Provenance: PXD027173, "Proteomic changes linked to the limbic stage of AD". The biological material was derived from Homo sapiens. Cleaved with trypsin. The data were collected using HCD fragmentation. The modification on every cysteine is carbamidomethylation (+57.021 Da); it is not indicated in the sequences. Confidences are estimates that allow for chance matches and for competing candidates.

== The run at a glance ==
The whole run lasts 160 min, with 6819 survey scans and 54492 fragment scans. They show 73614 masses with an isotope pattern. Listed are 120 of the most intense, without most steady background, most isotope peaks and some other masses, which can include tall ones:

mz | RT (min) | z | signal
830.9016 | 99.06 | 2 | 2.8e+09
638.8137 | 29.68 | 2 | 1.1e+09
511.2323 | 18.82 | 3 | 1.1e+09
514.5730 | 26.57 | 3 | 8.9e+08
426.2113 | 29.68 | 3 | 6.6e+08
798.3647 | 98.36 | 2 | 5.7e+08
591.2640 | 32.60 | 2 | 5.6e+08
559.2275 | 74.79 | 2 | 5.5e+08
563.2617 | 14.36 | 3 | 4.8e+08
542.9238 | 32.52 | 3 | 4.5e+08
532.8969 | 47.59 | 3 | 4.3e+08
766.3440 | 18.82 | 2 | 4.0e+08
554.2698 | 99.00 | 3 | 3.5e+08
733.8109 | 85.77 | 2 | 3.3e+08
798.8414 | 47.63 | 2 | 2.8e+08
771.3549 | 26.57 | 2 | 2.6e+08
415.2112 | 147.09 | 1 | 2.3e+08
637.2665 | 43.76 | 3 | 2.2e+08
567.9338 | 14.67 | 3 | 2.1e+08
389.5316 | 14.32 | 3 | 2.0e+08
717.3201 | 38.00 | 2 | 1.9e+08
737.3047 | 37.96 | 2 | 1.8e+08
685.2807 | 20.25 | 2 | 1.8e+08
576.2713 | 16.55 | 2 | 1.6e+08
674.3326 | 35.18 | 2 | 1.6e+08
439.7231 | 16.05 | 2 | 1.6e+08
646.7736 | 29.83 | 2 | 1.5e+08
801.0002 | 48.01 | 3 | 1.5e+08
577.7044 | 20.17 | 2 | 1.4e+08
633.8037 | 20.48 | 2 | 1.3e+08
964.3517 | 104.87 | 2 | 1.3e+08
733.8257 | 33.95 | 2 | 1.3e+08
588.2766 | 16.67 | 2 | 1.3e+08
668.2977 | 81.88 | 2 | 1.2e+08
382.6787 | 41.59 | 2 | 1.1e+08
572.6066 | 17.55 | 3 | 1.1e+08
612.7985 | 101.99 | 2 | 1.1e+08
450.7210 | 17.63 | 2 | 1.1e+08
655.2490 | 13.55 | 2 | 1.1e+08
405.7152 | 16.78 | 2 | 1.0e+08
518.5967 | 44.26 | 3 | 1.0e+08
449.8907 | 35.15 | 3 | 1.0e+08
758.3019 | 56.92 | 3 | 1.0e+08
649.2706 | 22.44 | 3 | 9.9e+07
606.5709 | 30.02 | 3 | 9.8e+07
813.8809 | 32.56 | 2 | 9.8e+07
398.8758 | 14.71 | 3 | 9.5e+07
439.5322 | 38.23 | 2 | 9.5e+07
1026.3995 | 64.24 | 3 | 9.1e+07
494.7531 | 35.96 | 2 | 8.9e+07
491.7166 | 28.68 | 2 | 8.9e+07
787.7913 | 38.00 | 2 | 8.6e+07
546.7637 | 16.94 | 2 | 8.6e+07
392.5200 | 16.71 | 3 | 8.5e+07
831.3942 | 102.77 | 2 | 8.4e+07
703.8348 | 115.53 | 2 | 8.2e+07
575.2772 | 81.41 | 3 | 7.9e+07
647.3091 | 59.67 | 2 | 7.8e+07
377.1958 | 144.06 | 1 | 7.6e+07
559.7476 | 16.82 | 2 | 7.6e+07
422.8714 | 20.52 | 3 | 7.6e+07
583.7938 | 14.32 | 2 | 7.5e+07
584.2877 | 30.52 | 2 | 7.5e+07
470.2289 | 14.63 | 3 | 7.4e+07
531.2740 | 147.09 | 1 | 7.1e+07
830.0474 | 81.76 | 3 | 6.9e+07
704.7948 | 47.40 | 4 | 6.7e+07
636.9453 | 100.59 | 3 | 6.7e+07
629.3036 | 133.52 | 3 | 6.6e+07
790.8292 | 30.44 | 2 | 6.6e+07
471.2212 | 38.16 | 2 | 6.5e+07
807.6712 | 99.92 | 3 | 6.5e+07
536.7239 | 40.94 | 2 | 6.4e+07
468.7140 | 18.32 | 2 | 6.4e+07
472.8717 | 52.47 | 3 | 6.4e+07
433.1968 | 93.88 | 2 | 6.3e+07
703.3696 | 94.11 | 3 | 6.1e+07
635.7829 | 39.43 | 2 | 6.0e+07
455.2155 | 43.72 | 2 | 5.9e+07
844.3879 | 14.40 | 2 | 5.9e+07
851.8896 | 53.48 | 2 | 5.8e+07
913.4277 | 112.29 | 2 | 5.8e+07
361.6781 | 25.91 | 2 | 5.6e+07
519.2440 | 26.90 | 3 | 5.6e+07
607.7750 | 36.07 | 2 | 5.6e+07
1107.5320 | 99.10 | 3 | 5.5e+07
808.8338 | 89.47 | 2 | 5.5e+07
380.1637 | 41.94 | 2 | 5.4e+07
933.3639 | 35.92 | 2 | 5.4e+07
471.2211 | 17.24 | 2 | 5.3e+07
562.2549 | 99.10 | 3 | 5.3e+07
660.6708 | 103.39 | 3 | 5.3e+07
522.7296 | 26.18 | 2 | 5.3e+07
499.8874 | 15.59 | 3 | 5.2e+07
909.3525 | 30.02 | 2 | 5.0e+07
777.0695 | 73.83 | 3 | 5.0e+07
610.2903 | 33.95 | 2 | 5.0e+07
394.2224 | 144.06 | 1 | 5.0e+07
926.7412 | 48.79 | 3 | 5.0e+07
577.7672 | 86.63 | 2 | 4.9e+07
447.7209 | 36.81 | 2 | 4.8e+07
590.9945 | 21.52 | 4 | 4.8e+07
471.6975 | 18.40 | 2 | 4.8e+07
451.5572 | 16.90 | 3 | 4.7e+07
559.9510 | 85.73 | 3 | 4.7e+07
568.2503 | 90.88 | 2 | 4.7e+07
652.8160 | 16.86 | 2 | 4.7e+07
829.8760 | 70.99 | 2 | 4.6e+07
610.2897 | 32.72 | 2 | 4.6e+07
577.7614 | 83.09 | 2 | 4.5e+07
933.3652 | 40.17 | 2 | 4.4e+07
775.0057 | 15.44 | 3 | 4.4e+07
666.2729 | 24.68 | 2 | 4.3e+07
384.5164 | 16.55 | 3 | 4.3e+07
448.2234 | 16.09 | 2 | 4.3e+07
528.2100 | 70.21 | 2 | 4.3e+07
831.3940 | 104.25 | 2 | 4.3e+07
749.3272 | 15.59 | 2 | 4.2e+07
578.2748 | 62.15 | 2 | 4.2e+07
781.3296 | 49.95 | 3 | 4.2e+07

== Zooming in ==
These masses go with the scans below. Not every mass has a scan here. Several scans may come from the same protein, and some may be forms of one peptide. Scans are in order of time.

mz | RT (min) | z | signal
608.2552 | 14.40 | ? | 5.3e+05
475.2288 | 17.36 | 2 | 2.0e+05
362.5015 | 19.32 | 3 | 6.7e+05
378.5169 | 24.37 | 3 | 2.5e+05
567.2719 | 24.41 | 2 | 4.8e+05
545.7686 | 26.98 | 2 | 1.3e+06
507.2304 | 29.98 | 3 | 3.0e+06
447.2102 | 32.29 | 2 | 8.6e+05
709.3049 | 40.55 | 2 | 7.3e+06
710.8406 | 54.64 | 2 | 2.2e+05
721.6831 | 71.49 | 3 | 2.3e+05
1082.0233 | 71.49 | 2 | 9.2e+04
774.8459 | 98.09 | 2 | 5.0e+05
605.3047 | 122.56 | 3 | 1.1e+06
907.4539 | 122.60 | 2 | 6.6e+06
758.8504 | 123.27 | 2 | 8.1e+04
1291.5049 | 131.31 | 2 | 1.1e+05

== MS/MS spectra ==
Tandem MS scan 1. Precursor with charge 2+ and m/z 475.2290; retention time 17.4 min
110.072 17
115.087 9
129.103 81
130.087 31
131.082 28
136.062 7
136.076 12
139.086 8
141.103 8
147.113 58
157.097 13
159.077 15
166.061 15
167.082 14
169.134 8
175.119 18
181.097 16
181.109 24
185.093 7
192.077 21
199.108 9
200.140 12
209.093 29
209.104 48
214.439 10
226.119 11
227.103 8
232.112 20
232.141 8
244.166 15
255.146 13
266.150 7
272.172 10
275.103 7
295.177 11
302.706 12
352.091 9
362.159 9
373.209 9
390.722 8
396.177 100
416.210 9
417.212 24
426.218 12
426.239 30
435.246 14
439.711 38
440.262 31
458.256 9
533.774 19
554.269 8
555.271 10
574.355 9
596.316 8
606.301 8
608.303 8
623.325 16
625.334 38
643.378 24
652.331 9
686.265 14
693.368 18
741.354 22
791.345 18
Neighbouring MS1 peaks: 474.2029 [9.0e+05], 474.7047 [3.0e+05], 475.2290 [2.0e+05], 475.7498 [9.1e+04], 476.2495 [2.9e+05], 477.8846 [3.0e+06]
Fragment matches: 110.072 imm(H) | 129.103 y1-H2O | 130.087 y1-NH3 | 147.113 y1 | 181.109 a2 | 209.104 b2 | 390.722 y7-H3PO4 2+ | 426.239 precursor-H3PO4 2+ | 439.711 y7 2+ | 574.355 y5 | 606.301 b6-H3PO4 | 643.378 y6-H3PO4 | 686.265 b6-H2O | 741.354 y6
Candidate: AHS[Phospho]LNTVK, probability 99%

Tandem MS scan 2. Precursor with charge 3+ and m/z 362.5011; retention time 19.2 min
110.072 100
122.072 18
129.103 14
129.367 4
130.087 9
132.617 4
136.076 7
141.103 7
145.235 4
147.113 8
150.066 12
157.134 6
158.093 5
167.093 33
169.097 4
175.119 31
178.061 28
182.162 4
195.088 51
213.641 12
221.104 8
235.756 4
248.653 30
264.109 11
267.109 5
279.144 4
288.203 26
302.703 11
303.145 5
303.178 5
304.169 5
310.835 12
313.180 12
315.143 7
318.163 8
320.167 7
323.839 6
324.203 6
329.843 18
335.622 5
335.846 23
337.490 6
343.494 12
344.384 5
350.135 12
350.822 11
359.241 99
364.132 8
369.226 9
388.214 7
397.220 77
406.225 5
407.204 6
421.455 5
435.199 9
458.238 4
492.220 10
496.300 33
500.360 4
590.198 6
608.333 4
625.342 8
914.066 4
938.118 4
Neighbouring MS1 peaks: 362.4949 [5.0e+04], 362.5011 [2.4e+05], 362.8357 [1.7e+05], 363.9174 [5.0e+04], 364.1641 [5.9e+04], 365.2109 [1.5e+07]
Fragment matches: 110.072 imm(H) | 158.093 y1-NH3 | 167.093 a2 | 175.119 y1 | 195.088 b2 | 248.653 y4 2+ | 264.109 b3-H3PO4 | 267.109 internal EH | 288.203 y2 | 304.169 y5-H2O 2+ | 315.143 b6-H3PO4 2+ | 329.843 precursor-H3PO4 3+ | 343.494 y8 3+ | 359.241 y3 | 364.132 b6 2+ | 397.220 y7-H3PO4 2+ | 407.204 b8-H3PO4 2+ | 492.220 b5-H3PO4 | 496.300 y4 | 590.198 b5 | 625.342 y5
Candidate: GHS[Phospho]VEHALR, probability 99%

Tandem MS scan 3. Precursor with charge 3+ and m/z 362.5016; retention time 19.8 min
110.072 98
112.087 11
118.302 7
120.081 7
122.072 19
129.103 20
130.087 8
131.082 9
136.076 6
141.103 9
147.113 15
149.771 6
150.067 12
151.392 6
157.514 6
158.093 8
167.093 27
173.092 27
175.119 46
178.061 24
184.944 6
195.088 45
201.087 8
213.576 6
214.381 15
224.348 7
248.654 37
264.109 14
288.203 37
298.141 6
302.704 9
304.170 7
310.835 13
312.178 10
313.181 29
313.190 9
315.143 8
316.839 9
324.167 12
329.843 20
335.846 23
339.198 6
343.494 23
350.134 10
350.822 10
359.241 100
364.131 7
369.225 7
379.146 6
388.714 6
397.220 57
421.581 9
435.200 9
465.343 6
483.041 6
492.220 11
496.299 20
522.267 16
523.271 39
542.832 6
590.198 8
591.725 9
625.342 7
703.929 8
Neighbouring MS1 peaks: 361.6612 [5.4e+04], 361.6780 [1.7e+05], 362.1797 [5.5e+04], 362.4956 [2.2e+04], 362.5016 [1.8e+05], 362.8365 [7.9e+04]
Same precursor as scan 2. Recurring here: that scan's b6 2+, y1, y2, y3, y4, y4 2+, y5 and y8 3+.
Fragment matches: 110.072 imm(H) | 112.087 imm(R-NH3) | 158.093 y1-NH3 | 167.093 a2 | 175.119 y1 | 195.088 b2 | 248.654 y4 2+ | 264.109 b3-H3PO4 | 288.203 y2 | 304.170 y5-H2O 2+ | 315.143 b6-H3PO4 2+ | 329.843 precursor-H3PO4 3+ | 343.494 y8 3+ | 359.241 y3 | 364.131 b6 2+ | 397.220 y7-H3PO4 2+ | 492.220 b5-H3PO4 | 496.299 y4 | 590.198 b5 | 625.342 y5
Candidate: GHS[Phospho]VEHALR, probability 99%

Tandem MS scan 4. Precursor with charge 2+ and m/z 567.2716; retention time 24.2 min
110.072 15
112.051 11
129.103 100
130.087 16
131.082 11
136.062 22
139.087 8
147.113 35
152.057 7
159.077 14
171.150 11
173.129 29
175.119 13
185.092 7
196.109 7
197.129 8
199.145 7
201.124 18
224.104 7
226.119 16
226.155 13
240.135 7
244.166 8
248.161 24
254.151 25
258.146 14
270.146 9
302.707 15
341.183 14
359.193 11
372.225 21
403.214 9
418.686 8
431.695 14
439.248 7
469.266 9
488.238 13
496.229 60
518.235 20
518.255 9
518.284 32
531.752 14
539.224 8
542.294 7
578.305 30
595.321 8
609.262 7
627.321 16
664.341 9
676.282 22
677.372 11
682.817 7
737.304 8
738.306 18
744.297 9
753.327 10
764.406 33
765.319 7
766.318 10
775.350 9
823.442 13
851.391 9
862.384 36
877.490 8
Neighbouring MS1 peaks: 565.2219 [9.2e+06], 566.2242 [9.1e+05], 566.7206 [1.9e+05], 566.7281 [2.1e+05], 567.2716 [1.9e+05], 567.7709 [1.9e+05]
Fragment matches: 110.072 imm(H) | 129.103 y1-H2O | 130.087 y1-NH3 | 131.082 a2 | 147.113 y1 | 159.077 b2 | 173.129 internal SI-CO | 201.124 internal SI | 226.119 internal PQ | 244.166 a3 | 254.151 b3-H2O | 258.146 y2-NH3 | 341.183 b4-H2O | 359.193 b4 | 372.225 y3 | 431.695 y7 2+ | 439.248 y8-H3PO4 2+ | 488.238 y8 2+ | 518.284 precursor-H3PO4 2+ | 531.752 y9 2+ | 539.224 y4 | 578.305 y5-H3PO4 | 595.321 b6 | 664.341 b7-H3PO4 | 676.282 y5 | 677.372 y6-H3PO4 | 764.406 y7-H3PO4 | 775.350 y6 | 862.384 y7 | 877.490 y8-H3PO4
Candidate: ASISVHS[Phospho]PQK, probability 99%

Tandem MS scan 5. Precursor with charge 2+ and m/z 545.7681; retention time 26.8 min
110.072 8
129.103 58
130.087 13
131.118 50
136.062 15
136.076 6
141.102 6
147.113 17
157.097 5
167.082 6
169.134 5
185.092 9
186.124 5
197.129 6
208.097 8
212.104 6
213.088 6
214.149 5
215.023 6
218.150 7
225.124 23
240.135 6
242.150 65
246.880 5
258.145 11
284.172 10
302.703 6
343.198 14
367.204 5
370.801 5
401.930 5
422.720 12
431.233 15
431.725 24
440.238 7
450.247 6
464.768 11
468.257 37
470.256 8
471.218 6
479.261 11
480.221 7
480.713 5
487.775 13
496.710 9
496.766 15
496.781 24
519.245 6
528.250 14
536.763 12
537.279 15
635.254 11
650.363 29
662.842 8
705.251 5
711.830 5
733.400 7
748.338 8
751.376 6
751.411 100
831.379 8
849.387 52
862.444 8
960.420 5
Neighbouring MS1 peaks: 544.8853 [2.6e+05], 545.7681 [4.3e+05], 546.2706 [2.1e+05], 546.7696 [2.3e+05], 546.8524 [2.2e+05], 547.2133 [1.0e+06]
Fragment matches: 110.072 imm(H) | 129.103 y1-H2O | 130.087 y1-NH3 | 147.113 y1 | 157.097 internal PS-CO | 167.082 internal PS-H2O | 185.092 internal PS | 225.124 b2-NH3 | 242.150 b2 | 284.172 y2 | 343.198 b3 | 440.238 y8-H3PO4 2+ | 450.247 y4-H2O | 468.257 y4 | 480.221 y8-H2O 2+ | 480.713 y8-NH3 2+ | 496.781 precursor-H3PO4 2+ | 536.763 precursor-H2O 2+ | 537.279 y5-H3PO4 | 635.254 y5 | 650.363 y6-H3PO4 | 748.338 y6 | 751.411 y7-H3PO4 | 831.379 y7-H2O | 849.387 y7 | 960.420 y8-NH3
Candidate: LQTLS[Phospho]PSHK, probability 99%

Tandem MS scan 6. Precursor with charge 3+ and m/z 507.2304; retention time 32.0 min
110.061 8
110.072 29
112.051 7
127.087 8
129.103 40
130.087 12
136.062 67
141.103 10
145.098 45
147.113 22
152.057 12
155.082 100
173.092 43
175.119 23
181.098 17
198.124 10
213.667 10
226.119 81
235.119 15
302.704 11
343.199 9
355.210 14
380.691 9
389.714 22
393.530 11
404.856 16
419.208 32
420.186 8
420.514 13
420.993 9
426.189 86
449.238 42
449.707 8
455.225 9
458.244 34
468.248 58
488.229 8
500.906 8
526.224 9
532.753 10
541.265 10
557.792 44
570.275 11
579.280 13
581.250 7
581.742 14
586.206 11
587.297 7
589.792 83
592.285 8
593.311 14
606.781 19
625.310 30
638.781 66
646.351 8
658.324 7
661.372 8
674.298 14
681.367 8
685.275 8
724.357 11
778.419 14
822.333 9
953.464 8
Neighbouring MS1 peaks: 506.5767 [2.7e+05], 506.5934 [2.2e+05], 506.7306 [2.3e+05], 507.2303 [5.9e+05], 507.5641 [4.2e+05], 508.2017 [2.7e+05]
Fragment matches: 110.072 imm(H) | 145.098 a2 | 155.082 b2-H2O | 173.092 b2 | 175.119 y1 | 226.119 b3-H2O | 355.210 y3-CH4SO | 419.208 y3 | 426.189 y10 3+ | 455.225 internal PQTQ | 488.229 y4-H3PO4 | 526.224 y8 2+ | 541.265 y9-H3PO4 2+ | 581.250 y9-H2O 2+ | 581.742 y9-NH3 2+ | 586.206 y4 | 587.297 y5-H3PO4 | 589.792 y10-H3PO4 2+ | 592.285 internal PQTQH | 606.781 y10-CH4SO 2+ | 625.310 y11-H3PO4 2+ | 638.781 y10 2+ | 674.298 y11 2+ | 685.275 y5 | 724.357 y6-H3PO4 | 822.333 y6 | 953.464 y8-H3PO4
Candidate: ATAPQTQHVS[Phospho]PM[Oxidation]R, probability 99%

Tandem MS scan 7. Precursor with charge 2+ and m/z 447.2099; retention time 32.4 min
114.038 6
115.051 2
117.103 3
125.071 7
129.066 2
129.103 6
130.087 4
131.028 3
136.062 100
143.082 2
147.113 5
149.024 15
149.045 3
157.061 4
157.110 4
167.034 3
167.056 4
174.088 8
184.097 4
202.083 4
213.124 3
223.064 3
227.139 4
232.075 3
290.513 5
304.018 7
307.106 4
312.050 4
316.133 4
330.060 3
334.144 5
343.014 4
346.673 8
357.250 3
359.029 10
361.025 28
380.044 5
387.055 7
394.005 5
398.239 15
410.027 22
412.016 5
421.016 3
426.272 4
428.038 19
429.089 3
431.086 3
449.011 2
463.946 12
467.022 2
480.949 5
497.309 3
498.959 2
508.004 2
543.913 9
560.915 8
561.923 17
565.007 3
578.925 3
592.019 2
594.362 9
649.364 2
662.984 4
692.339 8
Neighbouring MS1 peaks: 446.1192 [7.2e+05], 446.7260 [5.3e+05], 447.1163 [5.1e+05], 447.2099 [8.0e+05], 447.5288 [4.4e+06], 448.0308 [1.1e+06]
Fragment matches: 129.103 y1-H2O | 130.087 y1-NH3 | 147.113 y1 | 174.088 a2 | 202.083 b2 | 346.673 y6 2+ | 357.250 y3 | 426.272 y4-H3PO4 | 497.309 y5-H3PO4 | 594.362 y6-H3PO4 | 692.339 y6
Candidate: NSPAS[Phospho]PLK, probability 90%

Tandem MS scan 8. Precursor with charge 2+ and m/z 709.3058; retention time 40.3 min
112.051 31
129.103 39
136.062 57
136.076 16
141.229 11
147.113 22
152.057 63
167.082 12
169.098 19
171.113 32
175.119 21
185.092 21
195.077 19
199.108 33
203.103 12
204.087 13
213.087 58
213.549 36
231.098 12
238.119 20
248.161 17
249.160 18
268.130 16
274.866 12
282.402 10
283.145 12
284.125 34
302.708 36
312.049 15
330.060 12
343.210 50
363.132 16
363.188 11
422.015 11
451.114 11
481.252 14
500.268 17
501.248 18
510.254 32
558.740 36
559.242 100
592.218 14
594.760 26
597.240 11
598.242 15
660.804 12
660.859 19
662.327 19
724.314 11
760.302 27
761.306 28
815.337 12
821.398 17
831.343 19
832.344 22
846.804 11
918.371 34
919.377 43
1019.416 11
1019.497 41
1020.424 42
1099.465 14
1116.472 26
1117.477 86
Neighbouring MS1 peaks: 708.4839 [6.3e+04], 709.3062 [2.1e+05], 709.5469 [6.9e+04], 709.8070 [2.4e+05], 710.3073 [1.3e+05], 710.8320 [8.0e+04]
Fragment matches: 136.076 imm(Y) | 175.119 y1 | 203.103 a2 | 213.087 b2-H2O | 231.098 b2 | 284.125 b3-H2O | 343.210 y3 | 558.740 y10 2+ | 597.240 y5 | 662.327 y6-H3PO4 | 760.302 y6 | 831.343 y7 | 918.371 y8 | 1019.416 y9 | 1116.472 y10
Candidate: ETAPTSAYSS[Phospho]PAR, probability 75%; ETAPTSAYS[Phospho]SPAR, probability 15%; ETAPTSAY[Phospho]SSPAR, probability 10%

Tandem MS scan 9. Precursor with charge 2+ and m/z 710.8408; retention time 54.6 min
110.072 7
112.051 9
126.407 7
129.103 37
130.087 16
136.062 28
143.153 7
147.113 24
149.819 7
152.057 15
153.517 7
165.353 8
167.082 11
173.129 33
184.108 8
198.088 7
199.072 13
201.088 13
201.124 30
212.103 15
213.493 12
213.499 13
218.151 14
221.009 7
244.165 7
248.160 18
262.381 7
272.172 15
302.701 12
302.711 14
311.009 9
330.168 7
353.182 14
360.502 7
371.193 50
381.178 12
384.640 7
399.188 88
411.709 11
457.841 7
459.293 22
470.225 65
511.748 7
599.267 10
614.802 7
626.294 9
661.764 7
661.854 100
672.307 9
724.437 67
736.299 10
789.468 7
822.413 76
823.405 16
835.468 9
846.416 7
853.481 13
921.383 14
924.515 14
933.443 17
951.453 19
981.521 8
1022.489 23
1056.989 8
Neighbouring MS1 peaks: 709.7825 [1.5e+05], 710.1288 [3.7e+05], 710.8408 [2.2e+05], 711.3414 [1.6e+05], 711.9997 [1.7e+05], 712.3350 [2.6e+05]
Fragment matches: 129.103 y1-H2O | 130.087 y1-NH3 | 147.113 y1 | 173.129 internal SL-CO | 199.072 b2 | 201.088 internal AE | 201.124 internal SL | 371.193 a4 | 381.178 b4-H2O | 399.188 b4 | 411.709 y7 2+ | 459.293 y4 | 470.225 b5 | 511.748 y9 2+ | 599.267 b6 | 626.294 y5 | 661.854 precursor-H3PO4 2+ | 724.437 y7-H3PO4 | 822.413 y7 | 853.481 y8-H3PO4 | 924.515 y9-H3PO4 | 933.443 y8-H2O | 951.453 y8 | 1022.489 y9
Candidate: [Gln->pyro-Glu]-QSSLAEPVS[Phospho]PSKK, probability 98%

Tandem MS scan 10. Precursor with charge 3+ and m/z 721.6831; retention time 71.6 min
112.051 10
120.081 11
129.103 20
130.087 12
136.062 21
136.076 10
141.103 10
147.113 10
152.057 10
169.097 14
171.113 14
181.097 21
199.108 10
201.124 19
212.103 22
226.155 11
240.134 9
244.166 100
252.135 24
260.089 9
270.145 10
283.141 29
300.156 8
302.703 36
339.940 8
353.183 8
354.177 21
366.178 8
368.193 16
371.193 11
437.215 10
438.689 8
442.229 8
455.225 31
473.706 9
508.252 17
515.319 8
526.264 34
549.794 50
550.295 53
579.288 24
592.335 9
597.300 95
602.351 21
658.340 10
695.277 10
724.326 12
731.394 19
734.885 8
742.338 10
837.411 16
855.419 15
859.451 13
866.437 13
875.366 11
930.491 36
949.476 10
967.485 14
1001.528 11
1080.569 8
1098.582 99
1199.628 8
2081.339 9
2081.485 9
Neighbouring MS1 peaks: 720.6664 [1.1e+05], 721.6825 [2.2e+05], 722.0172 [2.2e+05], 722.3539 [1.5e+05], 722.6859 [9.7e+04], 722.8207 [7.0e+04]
Fragment matches: 129.103 y1-H2O | 130.087 y1-NH3 | 141.103 internal AP-CO | 147.113 y1 | 169.097 internal AP | 171.113 internal PT-CO | 181.097 internal PT-H2O | 199.108 internal PT | 212.103 b3-H3PO4 | 226.155 y2-H2O | 240.134 internal AAP | 244.166 y2 | 252.135 internal APT-H2O | 270.145 internal APT | 283.141 b4-H3PO4 | 354.177 b5-H3PO4 | 368.193 internal PAAQ | 371.193 internal PTAT | 455.225 b6-H3PO4 | 515.319 y5 | 526.264 b7-H3PO4 | 549.794 y11 2+ | 550.295 y11 2+ isotope | 597.300 b8-H3PO4 | 602.351 y6 | 695.277 b8 | 731.394 y7 | 734.885 y15 2+ | 859.451 y8 | 866.437 b11-H3PO4 | 875.366 b10-H2O | 930.491 y9 | 967.485 b12-H3PO4 | 1001.528 y10 | 1080.569 y11-H2O | 1098.582 y11 | 1199.628 y12
Candidate: AAS[Phospho]AATAAPTATPAAQESGTIPK, probability 98%

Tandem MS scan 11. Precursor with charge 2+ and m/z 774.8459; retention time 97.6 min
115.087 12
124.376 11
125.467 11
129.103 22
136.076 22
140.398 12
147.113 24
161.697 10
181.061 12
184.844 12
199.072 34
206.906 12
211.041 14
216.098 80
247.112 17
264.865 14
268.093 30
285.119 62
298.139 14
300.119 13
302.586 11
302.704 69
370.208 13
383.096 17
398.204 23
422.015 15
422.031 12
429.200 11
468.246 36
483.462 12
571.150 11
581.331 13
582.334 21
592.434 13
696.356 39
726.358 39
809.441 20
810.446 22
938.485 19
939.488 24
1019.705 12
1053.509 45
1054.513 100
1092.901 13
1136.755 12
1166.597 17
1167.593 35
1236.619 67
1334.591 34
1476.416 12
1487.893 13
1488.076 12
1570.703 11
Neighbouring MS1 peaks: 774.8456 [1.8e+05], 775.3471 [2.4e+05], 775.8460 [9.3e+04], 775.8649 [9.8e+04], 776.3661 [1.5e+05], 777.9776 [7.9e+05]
Fragment matches: 129.103 y1-H2O | 136.076 imm(Y) | 147.113 y1 | 199.072 b2-NH3 | 216.098 b2 | 285.119 b3-H3PO4 | 383.096 b3 | 398.204 b4-H3PO4 | 468.246 y4 | 581.331 y5 | 696.356 y6 | 809.441 y7 | 938.485 y8 | 1053.509 y9 | 1166.597 y10
Candidate: SQS[Phospho]IDEIDIGTYK, probability 99%

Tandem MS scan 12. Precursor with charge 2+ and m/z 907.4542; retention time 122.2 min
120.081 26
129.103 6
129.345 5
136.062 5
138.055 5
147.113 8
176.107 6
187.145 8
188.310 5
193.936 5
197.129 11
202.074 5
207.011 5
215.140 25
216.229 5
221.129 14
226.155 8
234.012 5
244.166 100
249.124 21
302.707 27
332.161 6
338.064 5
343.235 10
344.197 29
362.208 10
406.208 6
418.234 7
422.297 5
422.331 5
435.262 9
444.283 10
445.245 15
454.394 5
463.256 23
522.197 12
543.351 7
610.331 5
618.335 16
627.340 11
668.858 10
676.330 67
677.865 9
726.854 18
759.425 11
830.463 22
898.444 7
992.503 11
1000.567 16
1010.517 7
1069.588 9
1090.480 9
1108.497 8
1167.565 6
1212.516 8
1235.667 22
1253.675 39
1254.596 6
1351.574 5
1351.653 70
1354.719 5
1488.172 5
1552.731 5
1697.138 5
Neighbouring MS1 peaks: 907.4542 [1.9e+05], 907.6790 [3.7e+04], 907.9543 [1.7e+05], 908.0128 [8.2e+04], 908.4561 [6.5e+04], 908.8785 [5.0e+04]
Fragment matches: 120.081 imm(F) | 129.103 y1-H2O | 147.113 y1 | 187.145 a2 | 197.129 b2-H2O | 215.140 b2 | 221.129 internal TF-CO | 226.155 y2-H2O | 244.166 y2 | 249.124 internal TF | 343.235 y3 | 344.197 b3-H2O | 362.208 b3 | 435.262 a4 | 444.283 y4 | 445.245 b4-H2O | 463.256 b4 | 522.197 internal PSS[Phospho]GI | 543.351 y5 | 627.340 y13-H3PO4 2+ | 676.330 y13 2+ | 677.865 y14-H3PO4 2+ | 726.854 y14 2+ | 759.425 y7 | 830.463 y8 | 898.444 precursor-H2O 2+ | 1000.567 y10 | 1069.588 y11-H3PO4 | 1167.565 y11 | 1253.675 y13-H3PO4 | 1254.596 y12 | 1351.653 y13 | 1354.719 y14-H3PO4 | 1552.731 b15-H2O
Candidate: ITFTPSS[Phospho]GIASEVTVPK, probability 95%

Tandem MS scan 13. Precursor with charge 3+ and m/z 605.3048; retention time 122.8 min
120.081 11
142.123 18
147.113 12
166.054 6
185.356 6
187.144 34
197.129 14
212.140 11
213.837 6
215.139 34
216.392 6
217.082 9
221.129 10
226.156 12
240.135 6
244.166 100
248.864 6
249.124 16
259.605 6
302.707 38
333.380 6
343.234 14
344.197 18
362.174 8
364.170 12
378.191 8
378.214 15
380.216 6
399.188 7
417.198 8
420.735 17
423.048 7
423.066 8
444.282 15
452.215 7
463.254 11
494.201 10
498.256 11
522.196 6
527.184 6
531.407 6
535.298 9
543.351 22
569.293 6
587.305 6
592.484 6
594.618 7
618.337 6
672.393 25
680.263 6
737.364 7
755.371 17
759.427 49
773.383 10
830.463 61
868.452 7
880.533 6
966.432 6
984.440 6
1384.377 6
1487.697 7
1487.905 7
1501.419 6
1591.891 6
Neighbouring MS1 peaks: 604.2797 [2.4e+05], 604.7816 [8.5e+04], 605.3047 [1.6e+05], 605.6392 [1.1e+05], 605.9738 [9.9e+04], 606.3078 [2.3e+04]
The same neutral mass as scan 12, in a different charge state. Shared peaks include that scan's b4, y1, y2, y3, y4, y5, y7 and y8.
Fragment matches: 120.081 imm(F) | 147.113 y1 | 187.144 a2 | 197.129 b2-H2O | 215.139 b2 | 217.082 internal SE | 221.129 internal TF-CO | 226.156 y2-H2O | 244.166 y2 | 249.124 internal TF | 343.234 y3 | 344.197 b3-H2O | 380.216 y7 2+ | 417.198 internal SEVT | 444.282 y4 | 463.254 b4 | 522.196 internal PSS[Phospho]GI | 535.298 y11-H3PO4 2+ | 543.351 y5 | 672.393 y6 | 759.427 y7 | 773.383 b8-H3PO4 | 830.463 y8 | 966.432 b9-H2O | 984.440 b9
Candidate: ITFTPSS[Phospho]GIASEVTVPK, probability 80%; ITFTPS[Phospho]SGIASEVTVPK, probability 15%

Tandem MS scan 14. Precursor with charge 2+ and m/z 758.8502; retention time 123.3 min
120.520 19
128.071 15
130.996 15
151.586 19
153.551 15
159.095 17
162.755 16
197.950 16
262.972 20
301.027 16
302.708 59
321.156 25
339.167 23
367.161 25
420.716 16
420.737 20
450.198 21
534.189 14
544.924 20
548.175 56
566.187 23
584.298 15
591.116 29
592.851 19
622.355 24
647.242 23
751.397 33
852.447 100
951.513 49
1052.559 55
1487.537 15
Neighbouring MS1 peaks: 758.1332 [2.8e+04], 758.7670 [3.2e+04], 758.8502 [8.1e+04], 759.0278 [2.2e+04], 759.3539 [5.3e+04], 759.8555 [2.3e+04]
Fragment matches: 367.161 b4-H3PO4 | 548.175 b5-H2O | 566.187 b5 | 622.355 y5 | 647.242 b6-H2O | 751.397 y6 | 852.447 y7 | 951.513 y8 | 1052.559 y9
Candidate: [Gln->pyro-Glu]-QS[Phospho]SVTVTESQFLK, probability 50%; [Gln->pyro-Glu]-QSS[Phospho]VTVTESQFLK, probability 40%

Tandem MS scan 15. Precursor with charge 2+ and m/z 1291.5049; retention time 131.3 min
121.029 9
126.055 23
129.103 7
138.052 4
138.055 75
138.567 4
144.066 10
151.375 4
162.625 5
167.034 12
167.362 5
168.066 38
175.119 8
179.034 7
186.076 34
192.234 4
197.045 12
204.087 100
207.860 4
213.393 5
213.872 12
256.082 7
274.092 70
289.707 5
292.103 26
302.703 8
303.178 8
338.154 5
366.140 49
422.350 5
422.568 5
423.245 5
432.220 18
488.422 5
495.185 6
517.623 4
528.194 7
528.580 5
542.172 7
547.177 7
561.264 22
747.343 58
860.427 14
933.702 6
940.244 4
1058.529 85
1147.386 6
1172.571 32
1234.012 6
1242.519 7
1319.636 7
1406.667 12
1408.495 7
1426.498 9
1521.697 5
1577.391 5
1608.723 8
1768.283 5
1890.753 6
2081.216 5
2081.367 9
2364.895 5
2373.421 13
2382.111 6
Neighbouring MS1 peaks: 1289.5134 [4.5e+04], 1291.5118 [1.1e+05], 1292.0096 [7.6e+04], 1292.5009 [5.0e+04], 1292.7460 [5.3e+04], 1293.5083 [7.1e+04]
Fragment matches: 175.119 y1 | 303.178 y2 | 432.220 y3 | 561.264 y4 | 747.343 y5 | 860.427 y6 | 1058.529 y8 | 1172.571 y9 | 1242.519 precursor-H3PO4 2+ | 1319.636 y10 | 1406.667 y11 | 1426.498 b13-H3PO4 | 1521.697 y12 | 1608.723 y13 | 1890.753 y15
Candidate: GDEDFQS[Phospho]DSDSFNPTLWEEQR, probability 90%; GDEDFQSDS[Phospho]DSFNPTLWEEQR, probability 10%

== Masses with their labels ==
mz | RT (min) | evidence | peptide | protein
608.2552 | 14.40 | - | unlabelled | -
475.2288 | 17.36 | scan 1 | AHS[Phospho]LNTVK | AKAP10
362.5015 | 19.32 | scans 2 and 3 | GHS[Phospho]VEHALR | HSPA12A
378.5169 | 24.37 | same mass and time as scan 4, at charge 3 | ASISVHS[Phospho]PQK | AKAP10
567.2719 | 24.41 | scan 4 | ASISVHS[Phospho]PQK | AKAP10
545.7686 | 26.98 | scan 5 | LQTLS[Phospho]PSHK | ZC2HC1A
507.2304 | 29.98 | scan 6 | ATAPQTQHVS[Phospho]PM[Oxidation]R | EEF1D
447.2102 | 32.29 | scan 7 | NSPAS[Phospho]PLK | AKAP10
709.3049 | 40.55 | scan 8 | ETAPTSAYSS[Phospho]PAR (site uncertain) | HSPA12A
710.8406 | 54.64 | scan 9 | [Gln->pyro-Glu]-QSSLAEPVS[Phospho]PSKK | AKAP10
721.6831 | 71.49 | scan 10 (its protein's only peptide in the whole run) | AAS[Phospho]AATAAPTATPAAQESGTIPK | AGPS (rests on one peptide)
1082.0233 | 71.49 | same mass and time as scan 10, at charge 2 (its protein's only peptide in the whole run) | AAS[Phospho]AATAAPTATPAAQESGTIPK | AGPS (rests on one peptide)
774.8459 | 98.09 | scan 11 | SQS[Phospho]IDEIDIGTYK | LRRC7
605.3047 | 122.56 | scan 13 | ITFTPSS[Phospho]GIASEVTVPK (site uncertain) | TNR
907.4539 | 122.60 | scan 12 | ITFTPSS[Phospho]GIASEVTVPK | TNR
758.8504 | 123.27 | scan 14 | [Gln->pyro-Glu]-QS[Phospho]SVTVTESQFLK (site uncertain) | LRRC7
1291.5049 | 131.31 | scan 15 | GDEDFQS[Phospho]DSDSFNPTLWEEQR (site uncertain) | LRRC7

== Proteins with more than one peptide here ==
- Scans 1, 4, 7 and 9: 4 peptides of A-kinase anchor protein 10, mitochondrial (AKAP10, O43572). These scans cover residues 46-55, 171-191 and 277-284 of its 662 residues.
- Scans 2, 3 and 8: 2 peptides of Heat shock 70 kDa protein 12A (HSPA12A, O43301). These scans cover residues 14-26 and 418-426 of its 675 residues.
- Scans 11, 14 and 15: 3 peptides of Leucine-rich repeat-containing protein 7 (LRRC7, Q96NW7). These scans cover residues 433-453, 947-959 and 1155-1167 of its 1537 residues.